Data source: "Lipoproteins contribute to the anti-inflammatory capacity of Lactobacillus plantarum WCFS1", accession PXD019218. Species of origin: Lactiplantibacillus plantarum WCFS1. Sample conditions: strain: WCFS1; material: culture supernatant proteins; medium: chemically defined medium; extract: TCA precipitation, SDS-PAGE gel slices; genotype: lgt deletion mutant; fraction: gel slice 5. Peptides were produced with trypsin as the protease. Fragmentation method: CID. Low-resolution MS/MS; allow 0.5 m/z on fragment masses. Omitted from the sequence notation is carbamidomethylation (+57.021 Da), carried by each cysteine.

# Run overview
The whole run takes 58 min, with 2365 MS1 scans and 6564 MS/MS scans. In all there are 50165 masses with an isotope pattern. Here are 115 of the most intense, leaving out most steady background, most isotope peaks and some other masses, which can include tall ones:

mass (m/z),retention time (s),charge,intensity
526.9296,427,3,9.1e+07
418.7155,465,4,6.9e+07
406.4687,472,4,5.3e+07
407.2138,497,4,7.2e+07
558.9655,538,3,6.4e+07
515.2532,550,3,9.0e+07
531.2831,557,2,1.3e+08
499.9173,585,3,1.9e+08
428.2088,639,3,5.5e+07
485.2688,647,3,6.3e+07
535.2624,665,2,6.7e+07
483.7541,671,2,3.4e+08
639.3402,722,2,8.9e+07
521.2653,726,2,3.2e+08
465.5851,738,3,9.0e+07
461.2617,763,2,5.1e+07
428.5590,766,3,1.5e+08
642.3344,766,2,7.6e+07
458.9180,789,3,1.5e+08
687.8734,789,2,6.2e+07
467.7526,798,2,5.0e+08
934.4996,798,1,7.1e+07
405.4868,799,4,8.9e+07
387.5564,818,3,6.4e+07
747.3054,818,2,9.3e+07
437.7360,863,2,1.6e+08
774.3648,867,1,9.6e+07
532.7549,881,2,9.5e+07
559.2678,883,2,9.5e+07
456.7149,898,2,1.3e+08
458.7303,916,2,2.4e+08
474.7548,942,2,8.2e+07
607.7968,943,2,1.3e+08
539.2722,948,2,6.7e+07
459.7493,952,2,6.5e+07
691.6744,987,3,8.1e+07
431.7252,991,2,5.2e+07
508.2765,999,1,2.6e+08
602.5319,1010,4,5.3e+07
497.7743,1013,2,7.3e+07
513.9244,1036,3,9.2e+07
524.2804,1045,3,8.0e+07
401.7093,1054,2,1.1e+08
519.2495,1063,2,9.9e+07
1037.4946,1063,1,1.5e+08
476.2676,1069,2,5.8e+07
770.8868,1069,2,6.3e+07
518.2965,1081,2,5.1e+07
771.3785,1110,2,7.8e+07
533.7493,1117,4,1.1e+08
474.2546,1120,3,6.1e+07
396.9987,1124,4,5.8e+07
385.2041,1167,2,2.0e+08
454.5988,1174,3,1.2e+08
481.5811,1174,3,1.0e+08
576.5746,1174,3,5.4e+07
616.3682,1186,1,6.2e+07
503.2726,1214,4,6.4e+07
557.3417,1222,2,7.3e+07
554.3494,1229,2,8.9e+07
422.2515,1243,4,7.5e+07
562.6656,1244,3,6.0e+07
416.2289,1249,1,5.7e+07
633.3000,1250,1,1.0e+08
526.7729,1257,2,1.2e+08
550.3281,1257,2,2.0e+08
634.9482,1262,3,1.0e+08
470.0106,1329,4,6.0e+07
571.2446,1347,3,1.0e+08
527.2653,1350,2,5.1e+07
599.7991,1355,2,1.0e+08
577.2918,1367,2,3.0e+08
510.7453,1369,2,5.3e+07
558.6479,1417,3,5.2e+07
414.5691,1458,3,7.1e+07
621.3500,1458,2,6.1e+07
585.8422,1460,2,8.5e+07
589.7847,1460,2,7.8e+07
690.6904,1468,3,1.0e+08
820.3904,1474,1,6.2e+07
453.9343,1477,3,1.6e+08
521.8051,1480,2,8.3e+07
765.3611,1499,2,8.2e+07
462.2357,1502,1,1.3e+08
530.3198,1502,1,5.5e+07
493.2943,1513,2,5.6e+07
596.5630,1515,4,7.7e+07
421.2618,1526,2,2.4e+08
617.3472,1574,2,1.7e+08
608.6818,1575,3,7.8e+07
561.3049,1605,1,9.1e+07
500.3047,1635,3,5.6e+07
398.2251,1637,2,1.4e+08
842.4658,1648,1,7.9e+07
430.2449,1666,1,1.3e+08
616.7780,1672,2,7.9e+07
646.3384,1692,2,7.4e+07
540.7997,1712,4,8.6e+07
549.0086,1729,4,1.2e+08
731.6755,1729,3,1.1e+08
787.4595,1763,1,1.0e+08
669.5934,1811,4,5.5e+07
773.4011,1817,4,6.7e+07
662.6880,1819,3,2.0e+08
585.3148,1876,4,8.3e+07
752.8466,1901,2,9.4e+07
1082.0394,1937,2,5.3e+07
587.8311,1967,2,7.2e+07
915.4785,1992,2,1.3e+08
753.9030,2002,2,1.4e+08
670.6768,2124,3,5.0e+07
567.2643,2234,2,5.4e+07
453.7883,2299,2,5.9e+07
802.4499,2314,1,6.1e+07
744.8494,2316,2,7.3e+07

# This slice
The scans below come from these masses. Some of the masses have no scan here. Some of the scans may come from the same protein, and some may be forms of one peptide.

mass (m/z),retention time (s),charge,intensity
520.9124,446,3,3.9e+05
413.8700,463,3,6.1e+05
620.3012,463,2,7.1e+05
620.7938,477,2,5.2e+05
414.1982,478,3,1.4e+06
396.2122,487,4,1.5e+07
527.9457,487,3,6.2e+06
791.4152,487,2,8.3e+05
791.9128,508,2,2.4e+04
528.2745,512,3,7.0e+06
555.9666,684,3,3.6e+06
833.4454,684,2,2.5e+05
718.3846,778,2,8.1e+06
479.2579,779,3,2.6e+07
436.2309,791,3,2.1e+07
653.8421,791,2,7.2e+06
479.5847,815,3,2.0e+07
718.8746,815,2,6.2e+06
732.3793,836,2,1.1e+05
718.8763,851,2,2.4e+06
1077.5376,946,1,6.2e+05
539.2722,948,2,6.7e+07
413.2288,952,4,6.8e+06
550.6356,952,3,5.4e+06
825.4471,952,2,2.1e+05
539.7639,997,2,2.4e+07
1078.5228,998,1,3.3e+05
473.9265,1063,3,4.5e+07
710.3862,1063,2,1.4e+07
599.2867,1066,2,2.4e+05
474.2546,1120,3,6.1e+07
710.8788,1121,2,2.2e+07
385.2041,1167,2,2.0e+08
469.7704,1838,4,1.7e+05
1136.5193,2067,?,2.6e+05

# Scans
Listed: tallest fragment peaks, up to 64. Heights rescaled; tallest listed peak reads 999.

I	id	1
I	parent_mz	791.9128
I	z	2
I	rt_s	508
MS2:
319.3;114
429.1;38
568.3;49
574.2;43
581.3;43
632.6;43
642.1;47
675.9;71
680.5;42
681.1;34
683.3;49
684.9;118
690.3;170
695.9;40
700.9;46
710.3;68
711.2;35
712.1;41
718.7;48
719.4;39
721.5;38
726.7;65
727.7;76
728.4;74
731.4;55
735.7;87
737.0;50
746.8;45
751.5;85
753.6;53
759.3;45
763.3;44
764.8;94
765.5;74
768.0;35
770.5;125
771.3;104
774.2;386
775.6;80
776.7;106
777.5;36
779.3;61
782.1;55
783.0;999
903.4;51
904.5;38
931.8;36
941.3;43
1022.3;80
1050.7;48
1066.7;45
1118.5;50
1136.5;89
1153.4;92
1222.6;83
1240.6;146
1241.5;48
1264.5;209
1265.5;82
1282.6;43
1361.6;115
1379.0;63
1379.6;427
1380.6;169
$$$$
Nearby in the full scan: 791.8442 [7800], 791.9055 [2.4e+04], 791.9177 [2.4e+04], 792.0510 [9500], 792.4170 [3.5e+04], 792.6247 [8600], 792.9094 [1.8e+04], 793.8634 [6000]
Leading candidate: ITKSSYDQVNKN(deam)GK
Reliability: very strong
From: Lipoprotein, FMN-binding protein (lp_1070, F9UMN8)
Ion assignments:
ion	m/z
y3	319.3
y8	903.4
y10	1153.4
y11	1240.6
y12^2+	684.9
y13^2+	735.7
b6	680.5
b9	1022.3
b10	1136.5
b11	1264.5
b12	1379.6
b12^2+	690.3
y4-H2O	429.1
y7-H2O	770.5
y11-H2O	1222.6
b10-H2O	1118.5
b12-H2O	1361.6
precursor-H2O^2+	783.0
y8 M+1	904.5
y11 M+1	1241.5
b11 M+1	1265.5
b12 M+1	1380.6

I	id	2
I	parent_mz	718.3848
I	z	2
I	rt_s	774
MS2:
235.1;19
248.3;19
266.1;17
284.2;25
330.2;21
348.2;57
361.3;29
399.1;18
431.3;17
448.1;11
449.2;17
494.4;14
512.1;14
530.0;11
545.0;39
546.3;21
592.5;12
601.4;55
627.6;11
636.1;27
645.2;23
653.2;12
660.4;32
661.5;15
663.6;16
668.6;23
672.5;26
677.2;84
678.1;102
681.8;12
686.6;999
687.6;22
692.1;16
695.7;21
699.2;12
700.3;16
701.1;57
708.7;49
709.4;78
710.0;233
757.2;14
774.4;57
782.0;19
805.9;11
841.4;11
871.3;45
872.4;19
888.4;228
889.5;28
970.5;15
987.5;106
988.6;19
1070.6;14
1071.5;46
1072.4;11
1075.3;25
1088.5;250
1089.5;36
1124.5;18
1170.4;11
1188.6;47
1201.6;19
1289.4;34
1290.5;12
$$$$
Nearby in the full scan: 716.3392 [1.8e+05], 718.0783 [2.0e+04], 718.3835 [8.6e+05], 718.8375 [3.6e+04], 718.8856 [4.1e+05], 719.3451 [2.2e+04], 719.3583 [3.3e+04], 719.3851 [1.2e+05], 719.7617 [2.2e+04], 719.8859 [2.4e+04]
Leading candidate: M(ox)SITVNNNGKITK
Reliability: very strong
From: Lipoprotein, FMN-binding protein (lp_1070, F9UMN8)
Ion assignments:
ion	m/z
y3	361.3
y5	546.3
y6	660.4
y7	774.4
y8	888.4
y9	987.5
y10	1088.5
y10^2+	545.0
y11^2+	601.4
b3	348.2
b11	1188.6
b12	1289.4
y8-NH3	871.3
y10-NH3	1071.5
b3-H2O	330.2
precursor-H2O^2+	709.4
y6 M+1	661.5
y8 M+1	889.5
y9 M+1	988.6
y10-NH3 M+1	1072.4
y10 M+1	1089.5
b12 M+1	1290.5

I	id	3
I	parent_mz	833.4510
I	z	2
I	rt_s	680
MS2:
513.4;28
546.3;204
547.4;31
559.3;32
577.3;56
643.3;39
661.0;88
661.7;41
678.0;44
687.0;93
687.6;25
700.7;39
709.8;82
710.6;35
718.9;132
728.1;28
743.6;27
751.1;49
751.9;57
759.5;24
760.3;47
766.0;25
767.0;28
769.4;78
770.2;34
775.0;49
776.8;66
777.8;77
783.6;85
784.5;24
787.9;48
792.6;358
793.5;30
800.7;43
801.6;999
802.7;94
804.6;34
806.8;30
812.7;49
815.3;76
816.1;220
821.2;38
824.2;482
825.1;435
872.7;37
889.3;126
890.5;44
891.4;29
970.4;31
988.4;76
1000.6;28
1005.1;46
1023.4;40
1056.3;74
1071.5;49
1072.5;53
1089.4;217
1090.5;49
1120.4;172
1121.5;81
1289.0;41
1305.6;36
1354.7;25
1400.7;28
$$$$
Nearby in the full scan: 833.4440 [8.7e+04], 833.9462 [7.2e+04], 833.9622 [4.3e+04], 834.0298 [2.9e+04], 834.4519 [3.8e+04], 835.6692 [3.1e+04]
Leading candidate: TKM(ox)SITVNNN(deam)GKITK
Reliability: very strong
From: Lipoprotein, FMN-binding protein (lp_1070, F9UMN8)
Ion assignments:
ion	m/z
y5	546.3
y8	889.3
y10	1089.4
y13^2+	718.9
b5	577.3
b10	1120.4
b12	1305.6
y6-H2O	643.3
y9-H2O	970.4
y10-H2O	1071.5
y10-NH3	1072.5
b5-H2O	559.3
b13-H2O	1400.7
y6 or b6-NH3	661.0
b13^2+ or y13-H2O^2+	709.8
precursor-H2O^2+	824.2
y5 M+1	547.4
y8 M+1	890.5
y10 M+1	1090.5
b10 M+1	1121.5

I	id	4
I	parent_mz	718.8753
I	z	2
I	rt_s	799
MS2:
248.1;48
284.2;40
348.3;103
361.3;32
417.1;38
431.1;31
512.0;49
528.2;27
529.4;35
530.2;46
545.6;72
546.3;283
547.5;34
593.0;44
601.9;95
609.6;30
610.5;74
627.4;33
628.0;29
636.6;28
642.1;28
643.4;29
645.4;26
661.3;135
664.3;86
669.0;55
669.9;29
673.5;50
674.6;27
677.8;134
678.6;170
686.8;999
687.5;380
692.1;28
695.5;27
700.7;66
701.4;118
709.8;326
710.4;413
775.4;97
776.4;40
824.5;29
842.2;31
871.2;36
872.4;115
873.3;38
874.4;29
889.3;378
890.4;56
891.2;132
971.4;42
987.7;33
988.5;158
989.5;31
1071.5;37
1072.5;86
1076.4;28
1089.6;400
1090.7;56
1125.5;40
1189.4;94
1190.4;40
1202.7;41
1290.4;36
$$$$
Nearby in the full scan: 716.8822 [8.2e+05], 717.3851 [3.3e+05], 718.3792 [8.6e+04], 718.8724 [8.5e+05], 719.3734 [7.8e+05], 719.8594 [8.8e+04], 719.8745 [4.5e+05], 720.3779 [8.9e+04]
Compared with scan 2, the neutral mass is about 0.98 Da heavier. The peaks in common include that scan's b3, y3, y5 and y11^2+.
Leading candidate: M(ox)SITVNNN(deam)GKITK
Reliability: very strong
From: Lipoprotein, FMN-binding protein (lp_1070, F9UMN8)
Ion assignments:
ion	m/z
y2	248.1
y3	361.3
y5	546.3
y6	661.3
y7	775.4
y8	889.3
y9	988.5
y10	1089.6
y11	1202.7
y11^2+	601.9
b3	348.3
b8	891.2
b10	1076.4
b11	1189.4
y5-H2O	528.2
y5-NH3	529.4
y6-H2O	643.4
y8-NH3	872.4
y9-NH3	971.4
y10-H2O	1071.5
y10-NH3	1072.5
b4-H2O	431.1
b5-H2O	530.2
precursor-H2O^2+	709.8
y5 M+1	547.5
y8 M+1	890.4
y9 M+1	989.5
y10 M+1	1090.7
b11 M+1	1190.4

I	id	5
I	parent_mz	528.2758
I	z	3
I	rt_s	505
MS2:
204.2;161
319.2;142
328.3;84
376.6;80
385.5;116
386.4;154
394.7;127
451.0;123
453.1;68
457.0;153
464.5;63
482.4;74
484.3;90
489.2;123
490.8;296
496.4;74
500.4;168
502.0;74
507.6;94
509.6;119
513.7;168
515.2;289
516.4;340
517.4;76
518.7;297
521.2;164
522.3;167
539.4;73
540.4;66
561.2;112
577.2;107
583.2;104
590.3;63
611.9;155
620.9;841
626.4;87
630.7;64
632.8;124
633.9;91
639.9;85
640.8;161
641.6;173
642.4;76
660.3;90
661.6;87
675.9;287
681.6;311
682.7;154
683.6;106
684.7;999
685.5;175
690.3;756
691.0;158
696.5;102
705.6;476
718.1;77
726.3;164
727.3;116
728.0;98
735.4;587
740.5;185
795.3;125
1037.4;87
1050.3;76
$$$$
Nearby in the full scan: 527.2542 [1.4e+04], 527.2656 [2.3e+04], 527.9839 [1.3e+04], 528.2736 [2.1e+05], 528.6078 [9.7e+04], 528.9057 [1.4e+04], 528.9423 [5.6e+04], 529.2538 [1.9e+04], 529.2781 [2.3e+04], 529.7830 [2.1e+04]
The same neutral mass as scan 1, in a different charge state and at about the same time. The peaks in common include that scan's b12^2+, y3, y12^2+ and y13^2+.
Leading candidate: ITKSSYDQVNKN(deam)GK
Reliability: very strong
From: Lipoprotein, FMN-binding protein (lp_1070, F9UMN8)
Ion assignments:
ion	m/z
y2	204.2
y3	319.2
y5	561.2
y6	660.3
y7^2+	394.7
y10^2+	577.2
y11^2+	620.9
y12^2+	684.7
y13^2+	735.4
y13^3+	490.8
b7	795.3
b11^2+	632.8
b12^2+	690.3
b8-H2O^2+	453.1
b12-H2O^2+	681.6
precursor-H2O^3+	522.3

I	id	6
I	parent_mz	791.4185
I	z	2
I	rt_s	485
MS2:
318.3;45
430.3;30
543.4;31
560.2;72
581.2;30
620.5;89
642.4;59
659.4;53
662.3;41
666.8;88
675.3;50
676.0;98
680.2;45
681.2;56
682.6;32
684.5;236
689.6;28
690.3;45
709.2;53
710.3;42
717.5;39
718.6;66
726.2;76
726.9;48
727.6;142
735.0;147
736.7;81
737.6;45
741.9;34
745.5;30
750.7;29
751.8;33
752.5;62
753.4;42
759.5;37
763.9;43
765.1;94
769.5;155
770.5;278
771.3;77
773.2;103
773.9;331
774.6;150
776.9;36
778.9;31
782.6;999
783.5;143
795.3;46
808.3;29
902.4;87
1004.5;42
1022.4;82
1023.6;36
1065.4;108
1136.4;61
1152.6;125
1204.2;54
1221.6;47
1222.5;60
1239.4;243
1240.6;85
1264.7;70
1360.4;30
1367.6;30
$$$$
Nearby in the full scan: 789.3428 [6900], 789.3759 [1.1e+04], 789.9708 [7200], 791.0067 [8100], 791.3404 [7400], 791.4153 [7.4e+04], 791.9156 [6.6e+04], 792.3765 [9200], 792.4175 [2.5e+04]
Relative to scan 5, this peptide measures about 0.98 Da lighter. Recurring here: that scan's b7, y11^2+, y12^2+ and y13^2+.
Leading candidate: ITKSSYDQVNKNGK
Reliability: very strong
From: Lipoprotein, FMN-binding protein (lp_1070, F9UMN8)
Ion assignments:
ion	m/z
y3	318.3
y5	560.2
y6	659.4
y8	902.4
y9	1065.4
y10	1152.6
y11	1239.4
y11^2+	620.5
y12	1367.6
y12^2+	684.5
y13^2+	735.0
b4	430.3
b6	680.2
b7	795.3
b9	1022.4
b10	1136.4
b11	1264.7
y6-NH3	642.4
y7-NH3	770.5
y11-H2O	1221.6
y11-NH3	1222.5
b6-H2O	662.3
b9-H2O	1004.5
precursor-H2O^2+	782.6
y7-NH3 M+1	771.3
b9 M+1	1023.6
y11 M+1	1240.6

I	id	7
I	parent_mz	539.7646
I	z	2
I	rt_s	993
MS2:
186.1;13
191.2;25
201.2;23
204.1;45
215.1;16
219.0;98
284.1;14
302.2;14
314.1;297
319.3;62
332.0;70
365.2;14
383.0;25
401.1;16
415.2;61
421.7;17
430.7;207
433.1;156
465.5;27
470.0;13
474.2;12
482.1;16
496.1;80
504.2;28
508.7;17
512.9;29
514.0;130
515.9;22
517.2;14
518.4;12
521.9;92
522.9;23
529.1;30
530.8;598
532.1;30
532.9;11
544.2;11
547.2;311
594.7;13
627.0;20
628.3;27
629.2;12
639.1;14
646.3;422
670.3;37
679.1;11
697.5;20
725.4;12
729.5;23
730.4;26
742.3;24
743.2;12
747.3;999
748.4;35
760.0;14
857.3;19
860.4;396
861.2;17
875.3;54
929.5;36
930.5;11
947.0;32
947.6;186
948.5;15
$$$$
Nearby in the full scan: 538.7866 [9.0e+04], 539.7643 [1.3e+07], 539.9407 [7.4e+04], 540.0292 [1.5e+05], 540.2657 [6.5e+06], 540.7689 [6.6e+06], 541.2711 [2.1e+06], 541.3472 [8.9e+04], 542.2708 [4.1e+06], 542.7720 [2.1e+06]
Leading candidate: MSITVNNN(deam)GK
Reliability: very strong
From: Lipoprotein, FMN-binding protein (lp_1070, F9UMN8)
Ion assignments:
ion	m/z
y2	204.1
y5	547.2
y6	646.3
y7	747.3
y8	860.4
y8^2+	430.7
y9	947.6
b2	219.0
b3	332.0
b5	532.1
b8	875.3
y5-H2O	529.1
y9-H2O	929.5
b3-H2O	314.1
b7-H2O	742.3
a5	504.2
y4 or b4	433.1
precursor-H2O^2+	530.8
b5 M+1	532.9
y7 M+1	748.4
y9 M+1	948.5

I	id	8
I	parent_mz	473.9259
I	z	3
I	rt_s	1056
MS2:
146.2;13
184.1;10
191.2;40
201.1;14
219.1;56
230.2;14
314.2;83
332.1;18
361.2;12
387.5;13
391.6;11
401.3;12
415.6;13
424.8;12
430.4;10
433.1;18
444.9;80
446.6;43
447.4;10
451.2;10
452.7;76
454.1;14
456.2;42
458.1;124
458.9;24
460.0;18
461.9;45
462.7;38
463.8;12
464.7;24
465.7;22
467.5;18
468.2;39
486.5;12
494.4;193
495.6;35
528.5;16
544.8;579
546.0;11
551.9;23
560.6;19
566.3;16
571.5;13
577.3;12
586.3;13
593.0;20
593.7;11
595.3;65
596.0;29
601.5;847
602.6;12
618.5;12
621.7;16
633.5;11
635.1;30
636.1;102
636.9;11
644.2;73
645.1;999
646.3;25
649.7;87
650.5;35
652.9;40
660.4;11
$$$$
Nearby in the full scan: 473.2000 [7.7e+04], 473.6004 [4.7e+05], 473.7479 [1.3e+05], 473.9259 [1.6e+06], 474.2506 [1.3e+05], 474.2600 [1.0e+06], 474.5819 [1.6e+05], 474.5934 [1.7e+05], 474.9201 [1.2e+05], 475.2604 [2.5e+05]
Leading candidate: MSITVNNNGKITK
Reliability: very strong
From: Lipoprotein, FMN-binding protein (lp_1070, F9UMN8)
Ion assignments:
ion	m/z
y8^2+	444.9
y9^2+	494.4
y10^2+	544.8
y11^2+	601.5
y12^2+	645.1
b2	219.1
y12-H2O^2+	636.1
b3-H2O	314.2
a2	191.2

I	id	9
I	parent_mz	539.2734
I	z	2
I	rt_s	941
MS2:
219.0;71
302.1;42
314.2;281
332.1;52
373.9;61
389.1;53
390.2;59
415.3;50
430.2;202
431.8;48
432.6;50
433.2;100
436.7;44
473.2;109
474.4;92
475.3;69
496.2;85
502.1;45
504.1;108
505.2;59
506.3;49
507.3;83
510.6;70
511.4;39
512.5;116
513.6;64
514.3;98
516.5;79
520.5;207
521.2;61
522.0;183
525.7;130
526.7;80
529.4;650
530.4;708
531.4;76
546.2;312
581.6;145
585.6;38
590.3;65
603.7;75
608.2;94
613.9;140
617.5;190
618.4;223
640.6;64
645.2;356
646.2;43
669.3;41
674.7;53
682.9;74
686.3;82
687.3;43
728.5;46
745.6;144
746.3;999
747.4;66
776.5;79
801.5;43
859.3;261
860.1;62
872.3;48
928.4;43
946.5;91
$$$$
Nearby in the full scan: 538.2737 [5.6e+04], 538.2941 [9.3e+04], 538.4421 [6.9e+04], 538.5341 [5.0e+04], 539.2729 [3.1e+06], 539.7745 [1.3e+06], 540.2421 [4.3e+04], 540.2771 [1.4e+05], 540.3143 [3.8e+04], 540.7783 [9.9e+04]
Leading candidate: MSITVNNNGK
Reliability: very strong
From: Lipoprotein, FMN-binding protein (lp_1070, F9UMN8)
Ion assignments:
ion	m/z
y5	546.2
y6	645.2
y7	746.3
y8	859.3
y8^2+	430.2
y9	946.5
b2	219.0
b3	332.1
b4	433.2
y9-H2O	928.4
b3-H2O	314.2
b5-H2O	514.3
precursor-H2O^2+	530.4
y7 M+1	747.4
y8 M+1	860.1

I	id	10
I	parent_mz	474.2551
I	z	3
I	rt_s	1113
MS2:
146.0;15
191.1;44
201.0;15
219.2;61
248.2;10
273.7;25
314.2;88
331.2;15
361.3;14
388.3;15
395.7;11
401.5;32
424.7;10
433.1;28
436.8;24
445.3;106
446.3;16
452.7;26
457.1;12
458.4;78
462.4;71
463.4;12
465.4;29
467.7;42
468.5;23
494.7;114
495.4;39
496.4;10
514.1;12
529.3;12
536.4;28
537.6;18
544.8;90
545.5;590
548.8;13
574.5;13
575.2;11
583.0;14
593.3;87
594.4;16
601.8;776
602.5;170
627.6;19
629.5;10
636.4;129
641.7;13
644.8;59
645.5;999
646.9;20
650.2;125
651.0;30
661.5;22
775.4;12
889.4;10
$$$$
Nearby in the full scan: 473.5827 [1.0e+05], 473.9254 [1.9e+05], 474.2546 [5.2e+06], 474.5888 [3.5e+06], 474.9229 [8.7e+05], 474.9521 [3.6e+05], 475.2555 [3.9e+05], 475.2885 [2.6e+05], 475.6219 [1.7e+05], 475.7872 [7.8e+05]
Against scan 8, the neutral mass is about 0.99 Da heavier. Recurring here: scan 8's b2, y8^2+, y9^2+, y11^2+ and y12^2+.
Leading candidate: MSITVNNN(deam)GKITK
Reliability: strong
From: Lipoprotein, FMN-binding protein (lp_1070, F9UMN8)
Ion assignments:
ion	m/z
y5^2+	273.7
y6	661.5
y8^2+	445.3
y9^2+	494.7
y10^2+	545.5
y11^2+	601.8
y12^2+	645.5
b2	219.2
b4	433.1
y10-H2O^2+	536.4
y12-H2O^2+	636.4
b3-H2O	314.2
a2	191.1
y11-NH3^2+ or y11-H2O^2+	593.3

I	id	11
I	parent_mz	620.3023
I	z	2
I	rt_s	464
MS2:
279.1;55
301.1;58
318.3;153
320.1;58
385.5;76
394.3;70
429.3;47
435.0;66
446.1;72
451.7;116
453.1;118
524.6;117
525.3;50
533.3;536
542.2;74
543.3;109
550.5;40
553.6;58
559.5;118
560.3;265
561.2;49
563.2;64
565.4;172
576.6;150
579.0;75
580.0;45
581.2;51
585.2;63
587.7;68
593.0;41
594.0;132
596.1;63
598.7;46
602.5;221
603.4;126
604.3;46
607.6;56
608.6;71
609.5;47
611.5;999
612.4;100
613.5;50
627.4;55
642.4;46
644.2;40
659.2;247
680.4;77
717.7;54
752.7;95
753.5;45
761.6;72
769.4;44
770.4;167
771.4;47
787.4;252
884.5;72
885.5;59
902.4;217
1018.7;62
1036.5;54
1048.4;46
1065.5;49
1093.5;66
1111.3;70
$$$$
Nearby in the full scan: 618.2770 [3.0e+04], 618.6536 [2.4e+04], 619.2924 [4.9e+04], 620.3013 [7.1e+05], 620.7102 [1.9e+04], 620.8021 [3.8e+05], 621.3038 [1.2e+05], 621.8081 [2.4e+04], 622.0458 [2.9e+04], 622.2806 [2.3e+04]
Relative to scan 6, this peptide measures about 342.23 Da lighter. Shared peaks include scan 6's y3, y5, y6 and y8. Moved by the same mass: scan 6's b7 to 453.1 (b4 here), b9 to 680.4 (b6 here).
Leading candidate: SSYDQVNKNGK
Reliability: very strong
From: Lipoprotein, FMN-binding protein (lp_1070, F9UMN8)
Ion assignments:
ion	m/z
y3	318.3
y4	446.1
y5	560.3
y6	659.2
y7	787.4
y8	902.4
y8^2+	451.7
y9^2+	533.3
y10^2+	576.6
b4	453.1
b5	581.2
b6	680.4
b9	1036.5
b10	1093.5
y3-NH3	301.1
y5-NH3	543.3
y6-NH3	642.4
y7-NH3	770.4
y8-H2O	884.5
y9-NH3	1048.4
b3-H2O	320.1
b4-H2O	435.0
b5-H2O	563.2
precursor-H2O^2+	611.5
y5 M+1	561.2
y7-NH3 M+1	771.4

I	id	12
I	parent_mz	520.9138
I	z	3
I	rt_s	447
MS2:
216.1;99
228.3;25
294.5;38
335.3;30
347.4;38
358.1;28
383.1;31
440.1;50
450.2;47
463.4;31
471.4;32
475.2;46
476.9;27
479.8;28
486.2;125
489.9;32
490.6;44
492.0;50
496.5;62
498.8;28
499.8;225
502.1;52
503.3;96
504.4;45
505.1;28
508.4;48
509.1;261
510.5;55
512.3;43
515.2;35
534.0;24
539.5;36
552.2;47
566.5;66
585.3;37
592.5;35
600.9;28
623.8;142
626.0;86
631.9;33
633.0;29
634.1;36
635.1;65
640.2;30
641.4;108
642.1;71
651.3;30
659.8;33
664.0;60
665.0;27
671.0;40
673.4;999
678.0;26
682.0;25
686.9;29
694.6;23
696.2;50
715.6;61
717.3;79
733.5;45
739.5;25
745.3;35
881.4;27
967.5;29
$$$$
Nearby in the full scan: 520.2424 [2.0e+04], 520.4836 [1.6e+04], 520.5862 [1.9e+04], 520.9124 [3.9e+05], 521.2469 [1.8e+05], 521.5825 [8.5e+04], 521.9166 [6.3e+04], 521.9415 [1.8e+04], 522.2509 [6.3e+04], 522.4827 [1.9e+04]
Leading candidate: SKVDDTSYNKQ(deam)M(ox)K
Reliability: weak
Other candidates: SKVDDTSYN(deam)KQM(ox)K, very weak
The site of the modification is ambiguous.
From: Lipoprotein, FMN-binding protein (lp_1070, F9UMN8)
Ion assignments (best match):
ion	m/z
y8^2+	509.1
y10^2+	623.8
y11^2+	673.4
b2	216.1
b7	733.5
y8-H2O^2+	499.8

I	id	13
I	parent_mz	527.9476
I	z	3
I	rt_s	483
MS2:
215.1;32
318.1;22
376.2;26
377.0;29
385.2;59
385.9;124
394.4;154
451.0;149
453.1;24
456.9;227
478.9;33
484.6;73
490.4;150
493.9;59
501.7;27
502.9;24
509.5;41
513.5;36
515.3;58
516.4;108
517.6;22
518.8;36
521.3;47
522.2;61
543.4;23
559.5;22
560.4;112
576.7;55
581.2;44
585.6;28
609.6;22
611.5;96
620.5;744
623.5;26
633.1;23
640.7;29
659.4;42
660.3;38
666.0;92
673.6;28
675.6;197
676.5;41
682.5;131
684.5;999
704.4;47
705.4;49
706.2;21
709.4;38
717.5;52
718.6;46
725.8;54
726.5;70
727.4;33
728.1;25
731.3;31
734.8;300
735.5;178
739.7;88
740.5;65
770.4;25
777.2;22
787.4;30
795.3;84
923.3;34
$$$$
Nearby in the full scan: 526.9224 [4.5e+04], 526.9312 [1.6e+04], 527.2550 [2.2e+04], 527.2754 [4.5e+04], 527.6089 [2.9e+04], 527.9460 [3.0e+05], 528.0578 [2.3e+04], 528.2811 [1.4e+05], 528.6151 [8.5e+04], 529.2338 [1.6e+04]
Same neutral mass as scan 6, at another charge and at about the same time. The peaks in common include scan 6's b7, y3, y5, y6, y11^2+, y12^2+ and y13^2+.
Leading candidate: ITKSSYDQVNKNGK
Reliability: very strong
From: Lipoprotein, FMN-binding protein (lp_1070, F9UMN8)
Ion assignments:
ion	m/z
y3	318.1
y5	560.4
y6	659.4
y7	787.4
y7^2+	394.4
y11^2+	620.5
y12^2+	684.5
y12^3+	456.9
y13^2+	734.8
y13^3+	490.4
b2	215.1
b7	795.3
y11-H2O^2+	611.5
y12-H2O^2+	675.6

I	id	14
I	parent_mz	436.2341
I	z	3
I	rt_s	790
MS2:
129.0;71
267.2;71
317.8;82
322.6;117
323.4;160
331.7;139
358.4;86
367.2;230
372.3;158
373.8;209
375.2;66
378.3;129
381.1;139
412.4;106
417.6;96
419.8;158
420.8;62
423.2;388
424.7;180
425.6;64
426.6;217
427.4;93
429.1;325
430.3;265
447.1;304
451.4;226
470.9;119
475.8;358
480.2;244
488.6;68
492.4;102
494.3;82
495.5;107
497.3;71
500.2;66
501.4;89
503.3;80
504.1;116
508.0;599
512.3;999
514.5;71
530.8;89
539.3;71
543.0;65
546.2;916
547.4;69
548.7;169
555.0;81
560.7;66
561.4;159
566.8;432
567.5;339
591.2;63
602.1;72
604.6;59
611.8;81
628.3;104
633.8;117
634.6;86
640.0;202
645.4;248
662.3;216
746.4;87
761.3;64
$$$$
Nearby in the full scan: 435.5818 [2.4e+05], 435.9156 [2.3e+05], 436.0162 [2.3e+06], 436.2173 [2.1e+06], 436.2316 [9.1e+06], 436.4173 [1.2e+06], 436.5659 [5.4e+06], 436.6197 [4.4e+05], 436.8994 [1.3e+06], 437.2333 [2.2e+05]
Against scan 9, the neutral mass is about 229.15 Da heavier. The peaks in common include scan 9's y5, y6 and y7. Moved by the same mass: that scan's b3 to 561.4 (b5 here), b4 to 662.3 (b6 here).
Leading candidate: TKMSITVNNNGK
Reliability: very strong
From: Lipoprotein, FMN-binding protein (lp_1070, F9UMN8)
Ion assignments:
ion	m/z
y5	546.2
y6	645.4
y7	746.4
y7^2+	373.8
y10^2+	539.3
b5	561.4
b6	662.3
b6^2+	331.7
b7	761.3
b7^2+	381.1
b9^2+	495.5
y1-H2O	129.0
b7-H2O^2+	372.3
y5 M+1	547.4

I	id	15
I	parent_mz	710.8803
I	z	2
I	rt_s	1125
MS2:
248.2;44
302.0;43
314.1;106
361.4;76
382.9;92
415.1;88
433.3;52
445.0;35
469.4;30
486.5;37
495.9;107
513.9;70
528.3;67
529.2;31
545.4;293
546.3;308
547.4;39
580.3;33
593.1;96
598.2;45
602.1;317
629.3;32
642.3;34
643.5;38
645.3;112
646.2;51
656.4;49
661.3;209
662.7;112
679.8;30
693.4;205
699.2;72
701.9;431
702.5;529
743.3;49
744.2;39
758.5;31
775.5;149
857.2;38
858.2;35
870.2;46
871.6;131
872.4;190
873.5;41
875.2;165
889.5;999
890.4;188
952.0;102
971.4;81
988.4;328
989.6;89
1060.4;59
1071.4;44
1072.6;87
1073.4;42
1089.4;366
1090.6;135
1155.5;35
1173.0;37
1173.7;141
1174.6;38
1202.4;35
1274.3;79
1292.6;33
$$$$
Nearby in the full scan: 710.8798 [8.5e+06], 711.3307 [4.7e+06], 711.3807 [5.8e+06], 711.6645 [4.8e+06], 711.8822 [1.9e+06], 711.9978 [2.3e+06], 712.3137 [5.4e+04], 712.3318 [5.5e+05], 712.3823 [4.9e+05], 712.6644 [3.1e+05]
The same neutral mass as scan 10, in a different charge state and at about the same time. Shared peaks include that scan's b4, y6, y10^2+, y11^2+ and y12^2+.
Leading candidate: MSITVNNN(deam)GKITK
Reliability: very strong
From: Lipoprotein, FMN-binding protein (lp_1070, F9UMN8)
Ion assignments:
ion	m/z
y2	248.2
y3	361.4
y5	546.3
y6	661.3
y7	775.5
y8	889.5
y9	988.4
y10	1089.4
y10^2+	545.4
y11^2+	602.1
y12^2+	645.3
b4	433.3
b8	875.2
b10	1060.4
b11	1173.7
y5-H2O	528.3
y8-NH3	872.4
y9-NH3	971.4
y10-H2O	1071.4
y10-NH3	1072.6
b3-H2O	314.1
b4-H2O	415.1
b6-NH3	629.3
b7-NH3	743.3
b8-H2O	857.2
b11-H2O	1155.5
precursor-H2O^2+	701.9
y5 M+1	547.4
y8-NH3 M+1	873.5
y8 M+1	890.4
y9 M+1	989.6
y10-NH3 M+1	1073.4
y10 M+1	1090.6
b11 M+1	1174.6

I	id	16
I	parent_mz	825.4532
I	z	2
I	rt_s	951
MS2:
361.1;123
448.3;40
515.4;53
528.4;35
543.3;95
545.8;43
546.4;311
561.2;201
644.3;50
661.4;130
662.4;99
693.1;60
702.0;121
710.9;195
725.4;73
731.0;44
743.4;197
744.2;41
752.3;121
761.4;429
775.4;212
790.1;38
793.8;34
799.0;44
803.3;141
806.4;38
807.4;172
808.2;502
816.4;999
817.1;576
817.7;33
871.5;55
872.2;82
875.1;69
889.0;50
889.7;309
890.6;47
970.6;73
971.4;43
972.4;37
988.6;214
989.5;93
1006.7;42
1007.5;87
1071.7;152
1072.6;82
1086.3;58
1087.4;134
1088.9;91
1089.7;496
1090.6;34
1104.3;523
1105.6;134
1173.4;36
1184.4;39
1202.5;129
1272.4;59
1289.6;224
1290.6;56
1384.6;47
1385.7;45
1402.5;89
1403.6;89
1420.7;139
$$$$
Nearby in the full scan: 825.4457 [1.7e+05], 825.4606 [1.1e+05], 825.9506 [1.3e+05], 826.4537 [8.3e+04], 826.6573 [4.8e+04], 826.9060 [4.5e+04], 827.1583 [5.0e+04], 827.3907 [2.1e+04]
Compared with scan 3, the neutral mass is about 16.00 Da lighter. Shared peaks include scan 3's y5, y8 and y10. Shifted by that mass, divided by the ion's charge: that scan's b5 to 561.2, b10 to 1104.3, y13^2+ to 710.9.
Leading candidate: TKMSITVNNN(deam)GKITK
Reliability: very strong
From: Lipoprotein, FMN-binding protein (lp_1070, F9UMN8)
Ion assignments:
ion	m/z
y5	546.4
y6	661.4
y7	775.4
y8	889.7
y9	988.6
y10	1089.7
y11	1202.5
y13	1420.7
y13^2+	710.9
b4	448.3
b5	561.2
b7	761.4
b10	1104.3
b14^2+	752.3
y5-H2O	528.4
y8-H2O	871.5
y9-H2O	970.6
b5-H2O	543.3
b7-H2O	743.4
b10-NH3	1087.4
b13-H2O	1384.6
b3 or y3	361.1
b13^2+ or y13-H2O^2+	702.0
y12 or b12	1289.6
precursor-H2O^2+	816.4
y8 M+1	890.6
y10 M+1	1090.6

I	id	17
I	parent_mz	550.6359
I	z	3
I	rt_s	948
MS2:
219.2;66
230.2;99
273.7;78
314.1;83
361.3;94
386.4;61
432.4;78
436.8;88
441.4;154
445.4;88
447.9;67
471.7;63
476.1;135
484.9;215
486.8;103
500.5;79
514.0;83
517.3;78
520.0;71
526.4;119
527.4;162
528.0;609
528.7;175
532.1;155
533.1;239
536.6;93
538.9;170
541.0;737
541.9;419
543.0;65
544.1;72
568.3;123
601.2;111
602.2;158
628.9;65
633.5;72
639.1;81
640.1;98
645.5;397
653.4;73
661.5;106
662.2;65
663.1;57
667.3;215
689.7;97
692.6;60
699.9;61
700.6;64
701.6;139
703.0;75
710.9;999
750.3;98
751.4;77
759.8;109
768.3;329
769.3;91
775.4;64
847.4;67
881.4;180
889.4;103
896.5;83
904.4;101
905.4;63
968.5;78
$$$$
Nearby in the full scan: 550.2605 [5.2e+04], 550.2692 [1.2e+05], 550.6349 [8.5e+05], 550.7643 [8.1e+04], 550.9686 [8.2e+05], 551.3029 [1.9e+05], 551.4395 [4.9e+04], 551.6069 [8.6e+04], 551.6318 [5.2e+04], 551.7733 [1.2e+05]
The same neutral mass as scan 16, at another charge and at about the same time. The peaks in common include that scan's y6, y7, y8 and y13^2+.
Leading candidate: TKMSITVNNN(deam)GKITK
Reliability: strong
From: Lipoprotein, FMN-binding protein (lp_1070, F9UMN8)
Ion assignments:
ion	m/z
y5^2+	273.7
y6	661.5
y7	775.4
y8	889.4
y8^2+	445.4
y11^2+	602.2
y13^2+	710.9
b2	230.2
b6	662.2
y3 or b3	361.3
y12^2+ or b12^2+	645.5

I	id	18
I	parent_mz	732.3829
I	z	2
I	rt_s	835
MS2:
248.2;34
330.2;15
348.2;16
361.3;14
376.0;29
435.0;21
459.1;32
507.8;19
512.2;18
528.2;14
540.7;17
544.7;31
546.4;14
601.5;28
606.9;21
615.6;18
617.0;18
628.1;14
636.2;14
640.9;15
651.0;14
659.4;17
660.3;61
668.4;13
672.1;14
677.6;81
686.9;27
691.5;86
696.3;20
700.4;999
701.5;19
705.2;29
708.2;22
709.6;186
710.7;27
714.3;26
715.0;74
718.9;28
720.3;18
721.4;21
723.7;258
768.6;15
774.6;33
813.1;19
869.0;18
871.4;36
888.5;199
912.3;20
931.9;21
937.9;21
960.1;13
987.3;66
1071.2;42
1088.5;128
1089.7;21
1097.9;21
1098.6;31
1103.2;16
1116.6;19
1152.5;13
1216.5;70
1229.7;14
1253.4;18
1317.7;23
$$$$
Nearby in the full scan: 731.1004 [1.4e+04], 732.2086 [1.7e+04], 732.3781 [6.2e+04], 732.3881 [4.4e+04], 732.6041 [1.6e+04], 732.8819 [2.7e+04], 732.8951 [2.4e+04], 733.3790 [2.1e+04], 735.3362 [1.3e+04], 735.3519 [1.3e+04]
Compared with scan 2, this peptide measures about 28.00 Da heavier. Recurring here: scan 2's y6, y7 and y8. Shifted by that mass: scan 2's b11 to 1216.5, b12 to 1317.7.
Leading candidate: M(ox)SIT(fo)VNNNGKITK
Reliability: weak
Other candidates: M(ox)S(fo)ITVNNNGKITK, very weak
The site of the modification is ambiguous.
From: Lipoprotein, FMN-binding protein (lp_1070, F9UMN8)
Ion assignments (best match):
ion	m/z
y2	248.2
y6	660.3
y7	774.6
y8	888.5
b11	1216.5
b12	1317.7
y8-NH3	871.4
y10-H2O	1098.6
b4-H2O	459.1
precursor-H2O^2+	723.7

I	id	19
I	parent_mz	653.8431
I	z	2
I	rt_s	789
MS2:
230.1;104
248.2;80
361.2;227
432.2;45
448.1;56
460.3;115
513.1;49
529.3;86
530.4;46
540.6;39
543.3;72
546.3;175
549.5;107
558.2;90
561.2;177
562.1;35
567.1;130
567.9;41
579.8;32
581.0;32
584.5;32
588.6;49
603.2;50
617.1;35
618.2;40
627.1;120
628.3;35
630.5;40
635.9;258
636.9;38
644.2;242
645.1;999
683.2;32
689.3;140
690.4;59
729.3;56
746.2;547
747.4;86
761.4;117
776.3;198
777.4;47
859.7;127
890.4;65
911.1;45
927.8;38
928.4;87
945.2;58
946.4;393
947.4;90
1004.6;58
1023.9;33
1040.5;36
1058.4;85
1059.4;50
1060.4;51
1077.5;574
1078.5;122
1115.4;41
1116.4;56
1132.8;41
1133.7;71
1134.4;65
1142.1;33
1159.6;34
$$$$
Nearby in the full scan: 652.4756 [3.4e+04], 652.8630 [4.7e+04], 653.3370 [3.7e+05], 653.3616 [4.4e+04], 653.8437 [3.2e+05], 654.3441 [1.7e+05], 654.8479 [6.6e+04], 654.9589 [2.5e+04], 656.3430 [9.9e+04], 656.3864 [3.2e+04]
The same neutral mass as scan 14, in a different charge state and at about the same time. Recurring here: that scan's b5, b7, y5 and y7.
Leading candidate: TKMSITVNNNGK
Reliability: very strong
From: Lipoprotein, FMN-binding protein (lp_1070, F9UMN8)
Ion assignments:
ion	m/z
y4	432.2
y5	546.3
y7	746.2
y9	946.4
y10	1077.5
b2	230.1
b3	361.2
b4	448.1
b5	561.2
b7	761.4
y5-NH3	529.3
y7-NH3	729.3
y9-H2O	928.4
y10-NH3	1060.4
b5-H2O	543.3
b6-H2O	644.2
precursor-H2O^2+	645.1
b5 M+1	562.1
y9 M+1	947.4
y10 M+1	1078.5

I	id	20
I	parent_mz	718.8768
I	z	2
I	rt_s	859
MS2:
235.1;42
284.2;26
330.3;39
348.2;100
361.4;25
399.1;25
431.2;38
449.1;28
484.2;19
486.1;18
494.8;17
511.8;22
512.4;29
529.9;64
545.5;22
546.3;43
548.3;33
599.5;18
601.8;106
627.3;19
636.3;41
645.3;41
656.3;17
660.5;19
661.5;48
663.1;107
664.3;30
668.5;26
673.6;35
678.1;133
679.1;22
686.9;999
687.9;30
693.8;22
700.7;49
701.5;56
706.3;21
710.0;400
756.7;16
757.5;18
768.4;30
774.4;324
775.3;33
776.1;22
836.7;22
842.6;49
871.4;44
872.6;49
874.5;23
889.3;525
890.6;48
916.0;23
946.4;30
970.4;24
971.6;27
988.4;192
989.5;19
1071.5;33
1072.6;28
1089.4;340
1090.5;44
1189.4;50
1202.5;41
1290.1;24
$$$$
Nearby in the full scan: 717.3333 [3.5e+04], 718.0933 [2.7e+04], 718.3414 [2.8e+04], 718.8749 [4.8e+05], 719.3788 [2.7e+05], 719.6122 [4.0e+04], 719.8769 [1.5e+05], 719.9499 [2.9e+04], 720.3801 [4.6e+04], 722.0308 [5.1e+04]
Same precursor as scan 4. Recurring here: that scan's b3, b11, y5, y8, y9, y10, y11 and y11^2+.
Leading candidate: M(ox)SITVNNN(deam)GKITK
Reliability: weak
Other candidates: M(ox)SITVN(deam)NNGKITK, weak
The site of the modification is ambiguous.
From: Lipoprotein, FMN-binding protein (lp_1070, F9UMN8)
Ion assignments (best match):
ion	m/z
y5	546.3
y8	889.3
y9	988.4
y10	1089.4
y11	1202.5
y11^2+	601.8
b2	235.1
b3	348.2
b4	449.1
b5	548.3
b11	1189.4
y8-H2O	871.4
y9-H2O	970.4
y10-H2O	1071.5
b4-H2O	431.2
precursor-H2O^2+	710.0
y9 M+1	989.5
y10-H2O M+1	1072.6
y10 M+1	1090.5

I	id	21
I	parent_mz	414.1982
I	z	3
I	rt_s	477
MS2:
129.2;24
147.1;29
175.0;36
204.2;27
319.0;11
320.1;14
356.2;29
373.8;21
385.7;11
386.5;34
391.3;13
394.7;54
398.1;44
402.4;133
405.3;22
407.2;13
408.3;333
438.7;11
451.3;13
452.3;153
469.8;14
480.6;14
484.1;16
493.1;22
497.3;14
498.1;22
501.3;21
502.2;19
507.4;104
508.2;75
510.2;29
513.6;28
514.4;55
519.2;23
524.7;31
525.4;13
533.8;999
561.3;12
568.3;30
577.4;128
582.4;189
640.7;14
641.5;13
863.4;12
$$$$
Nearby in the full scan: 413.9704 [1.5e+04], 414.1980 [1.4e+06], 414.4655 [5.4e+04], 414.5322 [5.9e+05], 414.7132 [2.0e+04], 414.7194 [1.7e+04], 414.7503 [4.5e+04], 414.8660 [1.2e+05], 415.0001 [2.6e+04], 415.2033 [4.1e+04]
Compared with scan 5, the neutral mass is about 342.23 Da lighter. The peaks in common include scan 5's y2, y7^2+ and y10^2+. Shifted by that mass, divided by the ion's charge: that scan's b12^2+ to 519.2 (b9^2+ here).
Leading candidate: SSYDQVNKN(deam)GK
Reliability: strong
Other candidates: SSYDQVN(deam)KNGK, very weak
The site of the modification is ambiguous.
From: Lipoprotein, FMN-binding protein (lp_1070, F9UMN8)
Ion assignments (best match):
ion	m/z
y2	204.2
y7^2+	394.7
y8^2+	452.3
y9^2+	533.8
y10^2+	577.4
b2	175.0
b9^2+	519.2
y9-H2O^2+	524.7
y10-H2O^2+	568.3
b9-H2O^2+	510.2
precursor-H2O^3+	408.3

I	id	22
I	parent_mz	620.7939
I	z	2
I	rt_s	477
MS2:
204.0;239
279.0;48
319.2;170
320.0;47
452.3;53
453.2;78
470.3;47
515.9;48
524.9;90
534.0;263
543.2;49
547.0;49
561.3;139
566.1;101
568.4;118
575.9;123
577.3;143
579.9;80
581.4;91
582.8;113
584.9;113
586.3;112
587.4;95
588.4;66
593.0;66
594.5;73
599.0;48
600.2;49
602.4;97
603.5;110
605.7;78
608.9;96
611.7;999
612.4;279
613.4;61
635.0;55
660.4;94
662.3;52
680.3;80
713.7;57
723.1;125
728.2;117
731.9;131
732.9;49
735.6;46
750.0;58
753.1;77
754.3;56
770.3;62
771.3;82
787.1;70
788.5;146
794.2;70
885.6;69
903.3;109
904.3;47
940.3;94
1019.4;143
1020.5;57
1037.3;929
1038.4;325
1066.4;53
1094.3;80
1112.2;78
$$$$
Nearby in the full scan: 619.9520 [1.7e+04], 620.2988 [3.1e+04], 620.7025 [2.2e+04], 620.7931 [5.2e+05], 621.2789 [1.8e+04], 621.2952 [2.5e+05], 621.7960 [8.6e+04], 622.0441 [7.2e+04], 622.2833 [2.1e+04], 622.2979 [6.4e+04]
Same neutral mass as scan 21, in a different charge state and at about the same time. The peaks in common include that scan's y2, y8^2+, y9^2+ and y10^2+.
Leading candidate: SSYDQVNKN(deam)GK
Reliability: very strong
From: Lipoprotein, FMN-binding protein (lp_1070, F9UMN8)
Ion assignments:
ion	m/z
y2	204.0
y3	319.2
y5	561.3
y6	660.4
y7	788.5
y8	903.3
y8^2+	452.3
y9^2+	534.0
y10^2+	577.3
b4	453.2
b5	581.4
b6	680.3
b7	794.2
b9	1037.3
b10	1094.3
y5-H2O	543.2
y7-NH3	771.3
y9-H2O^2+	524.9
y10-H2O^2+	568.4
b6-H2O	662.3
b9-H2O	1019.4
precursor-H2O^2+	611.7
b9 M+1	1038.4

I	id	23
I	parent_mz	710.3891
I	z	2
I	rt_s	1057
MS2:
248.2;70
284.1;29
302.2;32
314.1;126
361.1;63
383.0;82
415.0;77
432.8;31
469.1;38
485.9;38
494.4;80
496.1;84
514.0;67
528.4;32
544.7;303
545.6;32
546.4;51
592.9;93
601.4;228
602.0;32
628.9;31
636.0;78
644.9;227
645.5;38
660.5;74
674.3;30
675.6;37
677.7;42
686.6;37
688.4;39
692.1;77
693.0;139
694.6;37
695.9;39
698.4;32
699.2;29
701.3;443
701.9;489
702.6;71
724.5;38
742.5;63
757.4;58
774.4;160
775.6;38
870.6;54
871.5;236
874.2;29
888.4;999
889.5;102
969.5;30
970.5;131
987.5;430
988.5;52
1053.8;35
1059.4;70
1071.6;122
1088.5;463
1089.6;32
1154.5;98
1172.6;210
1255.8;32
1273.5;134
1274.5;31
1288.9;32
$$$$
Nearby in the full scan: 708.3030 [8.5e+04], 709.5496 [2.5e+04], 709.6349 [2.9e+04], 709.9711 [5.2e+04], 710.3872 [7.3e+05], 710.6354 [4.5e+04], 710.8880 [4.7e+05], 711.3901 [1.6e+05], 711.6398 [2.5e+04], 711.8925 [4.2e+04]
Same neutral mass as scan 8, at another charge and at about the same time. Recurring here: scan 8's y9^2+, y10^2+, y11^2+ and y12^2+.
Leading candidate: MSITVNNNGKITK
Reliability: very strong
From: Lipoprotein, FMN-binding protein (lp_1070, F9UMN8)
Ion assignments:
ion	m/z
y2	248.2
y3	361.1
y5	546.4
y7	774.4
y8	888.4
y9	987.5
y9^2+	494.4
y10	1088.5
y10^2+	544.7
y11^2+	601.4
y12^2+	644.9
b10	1059.4
b11	1172.6
b12	1273.5
y5-H2O	528.4
y7-NH3	757.4
y8-NH3	871.5
y9-H2O	969.5
y9-NH3	970.5
y10-NH3	1071.6
b3-H2O	314.1
b11-H2O	1154.5
precursor-H2O^2+	701.3
y7 M+1	775.6
y8 M+1	889.5
y9 M+1	988.5
y10 M+1	1089.6
b12 M+1	1274.5

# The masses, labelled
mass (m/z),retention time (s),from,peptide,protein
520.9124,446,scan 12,SKVDDTSYNKQ(deam)M(ox)K (site uncertain),"Lipoprotein, FMN-binding protein (F9UMN8)"
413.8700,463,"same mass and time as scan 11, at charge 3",SSYDQVNKNGK,"Lipoprotein, FMN-binding protein (F9UMN8)"
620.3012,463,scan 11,SSYDQVNKNGK,"Lipoprotein, FMN-binding protein (F9UMN8)"
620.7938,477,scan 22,SSYDQVNKN(deam)GK,"Lipoprotein, FMN-binding protein (F9UMN8)"
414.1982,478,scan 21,SSYDQVNKN(deam)GK (site uncertain),"Lipoprotein, FMN-binding protein (F9UMN8)"
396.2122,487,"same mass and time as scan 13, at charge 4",ITKSSYDQVNKNGK,"Lipoprotein, FMN-binding protein (F9UMN8)"
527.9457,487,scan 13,ITKSSYDQVNKNGK,"Lipoprotein, FMN-binding protein (F9UMN8)"
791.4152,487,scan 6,ITKSSYDQVNKNGK,"Lipoprotein, FMN-binding protein (F9UMN8)"
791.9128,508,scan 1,ITKSSYDQVNKN(deam)GK,"Lipoprotein, FMN-binding protein (F9UMN8)"
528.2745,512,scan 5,ITKSSYDQVNKN(deam)GK,"Lipoprotein, FMN-binding protein (F9UMN8)"
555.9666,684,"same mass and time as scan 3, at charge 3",TKM(ox)SITVNNN(deam)GKITK,"Lipoprotein, FMN-binding protein (F9UMN8)"
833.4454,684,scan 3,TKM(ox)SITVNNN(deam)GKITK,"Lipoprotein, FMN-binding protein (F9UMN8)"
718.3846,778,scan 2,M(ox)SITVNNNGKITK,"Lipoprotein, FMN-binding protein (F9UMN8)"
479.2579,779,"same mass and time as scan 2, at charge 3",M(ox)SITVNNNGKITK,"Lipoprotein, FMN-binding protein (F9UMN8)"
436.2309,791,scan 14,TKMSITVNNNGK,"Lipoprotein, FMN-binding protein (F9UMN8)"
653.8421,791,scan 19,TKMSITVNNNGK,"Lipoprotein, FMN-binding protein (F9UMN8)"
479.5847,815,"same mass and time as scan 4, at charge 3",M(ox)SITVNNN(deam)GKITK,"Lipoprotein, FMN-binding protein (F9UMN8)"
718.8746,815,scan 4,M(ox)SITVNNN(deam)GKITK,"Lipoprotein, FMN-binding protein (F9UMN8)"
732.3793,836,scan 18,M(ox)SIT(fo)VNNNGKITK (site uncertain),"Lipoprotein, FMN-binding protein (F9UMN8)"
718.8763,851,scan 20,M(ox)SITVNNN(deam)GKITK (site uncertain),"Lipoprotein, FMN-binding protein (F9UMN8)"
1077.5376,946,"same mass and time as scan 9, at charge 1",MSITVNNNGK,"Lipoprotein, FMN-binding protein (F9UMN8)"
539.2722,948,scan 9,MSITVNNNGK,"Lipoprotein, FMN-binding protein (F9UMN8)"
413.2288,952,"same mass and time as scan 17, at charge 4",TKMSITVNNN(deam)GKITK,"Lipoprotein, FMN-binding protein (F9UMN8)"
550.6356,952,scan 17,TKMSITVNNN(deam)GKITK,"Lipoprotein, FMN-binding protein (F9UMN8)"
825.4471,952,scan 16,TKMSITVNNN(deam)GKITK,"Lipoprotein, FMN-binding protein (F9UMN8)"
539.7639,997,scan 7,MSITVNNN(deam)GK,"Lipoprotein, FMN-binding protein (F9UMN8)"
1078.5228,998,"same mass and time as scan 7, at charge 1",MSITVNNN(deam)GK,"Lipoprotein, FMN-binding protein (F9UMN8)"
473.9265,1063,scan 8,MSITVNNNGKITK,"Lipoprotein, FMN-binding protein (F9UMN8)"
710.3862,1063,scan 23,MSITVNNNGKITK,"Lipoprotein, FMN-binding protein (F9UMN8)"
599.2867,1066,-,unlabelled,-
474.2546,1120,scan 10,MSITVNNN(deam)GKITK,"Lipoprotein, FMN-binding protein (F9UMN8)"
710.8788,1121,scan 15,MSITVNNN(deam)GKITK,"Lipoprotein, FMN-binding protein (F9UMN8)"
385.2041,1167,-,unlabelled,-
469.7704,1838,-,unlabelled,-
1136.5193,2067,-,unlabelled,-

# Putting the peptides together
- Scans 1, 2, 3, 4, 5, 6, 7, 8, 9, 10, 11, 12, 13, 14, 15, 16, 17, 18, 19, 20, 21, 22 and 23: 7 peptides of Lipoprotein, FMN-binding protein (lp_1070, F9UMN8). These scans cover residues 77-115 of its 308 residues.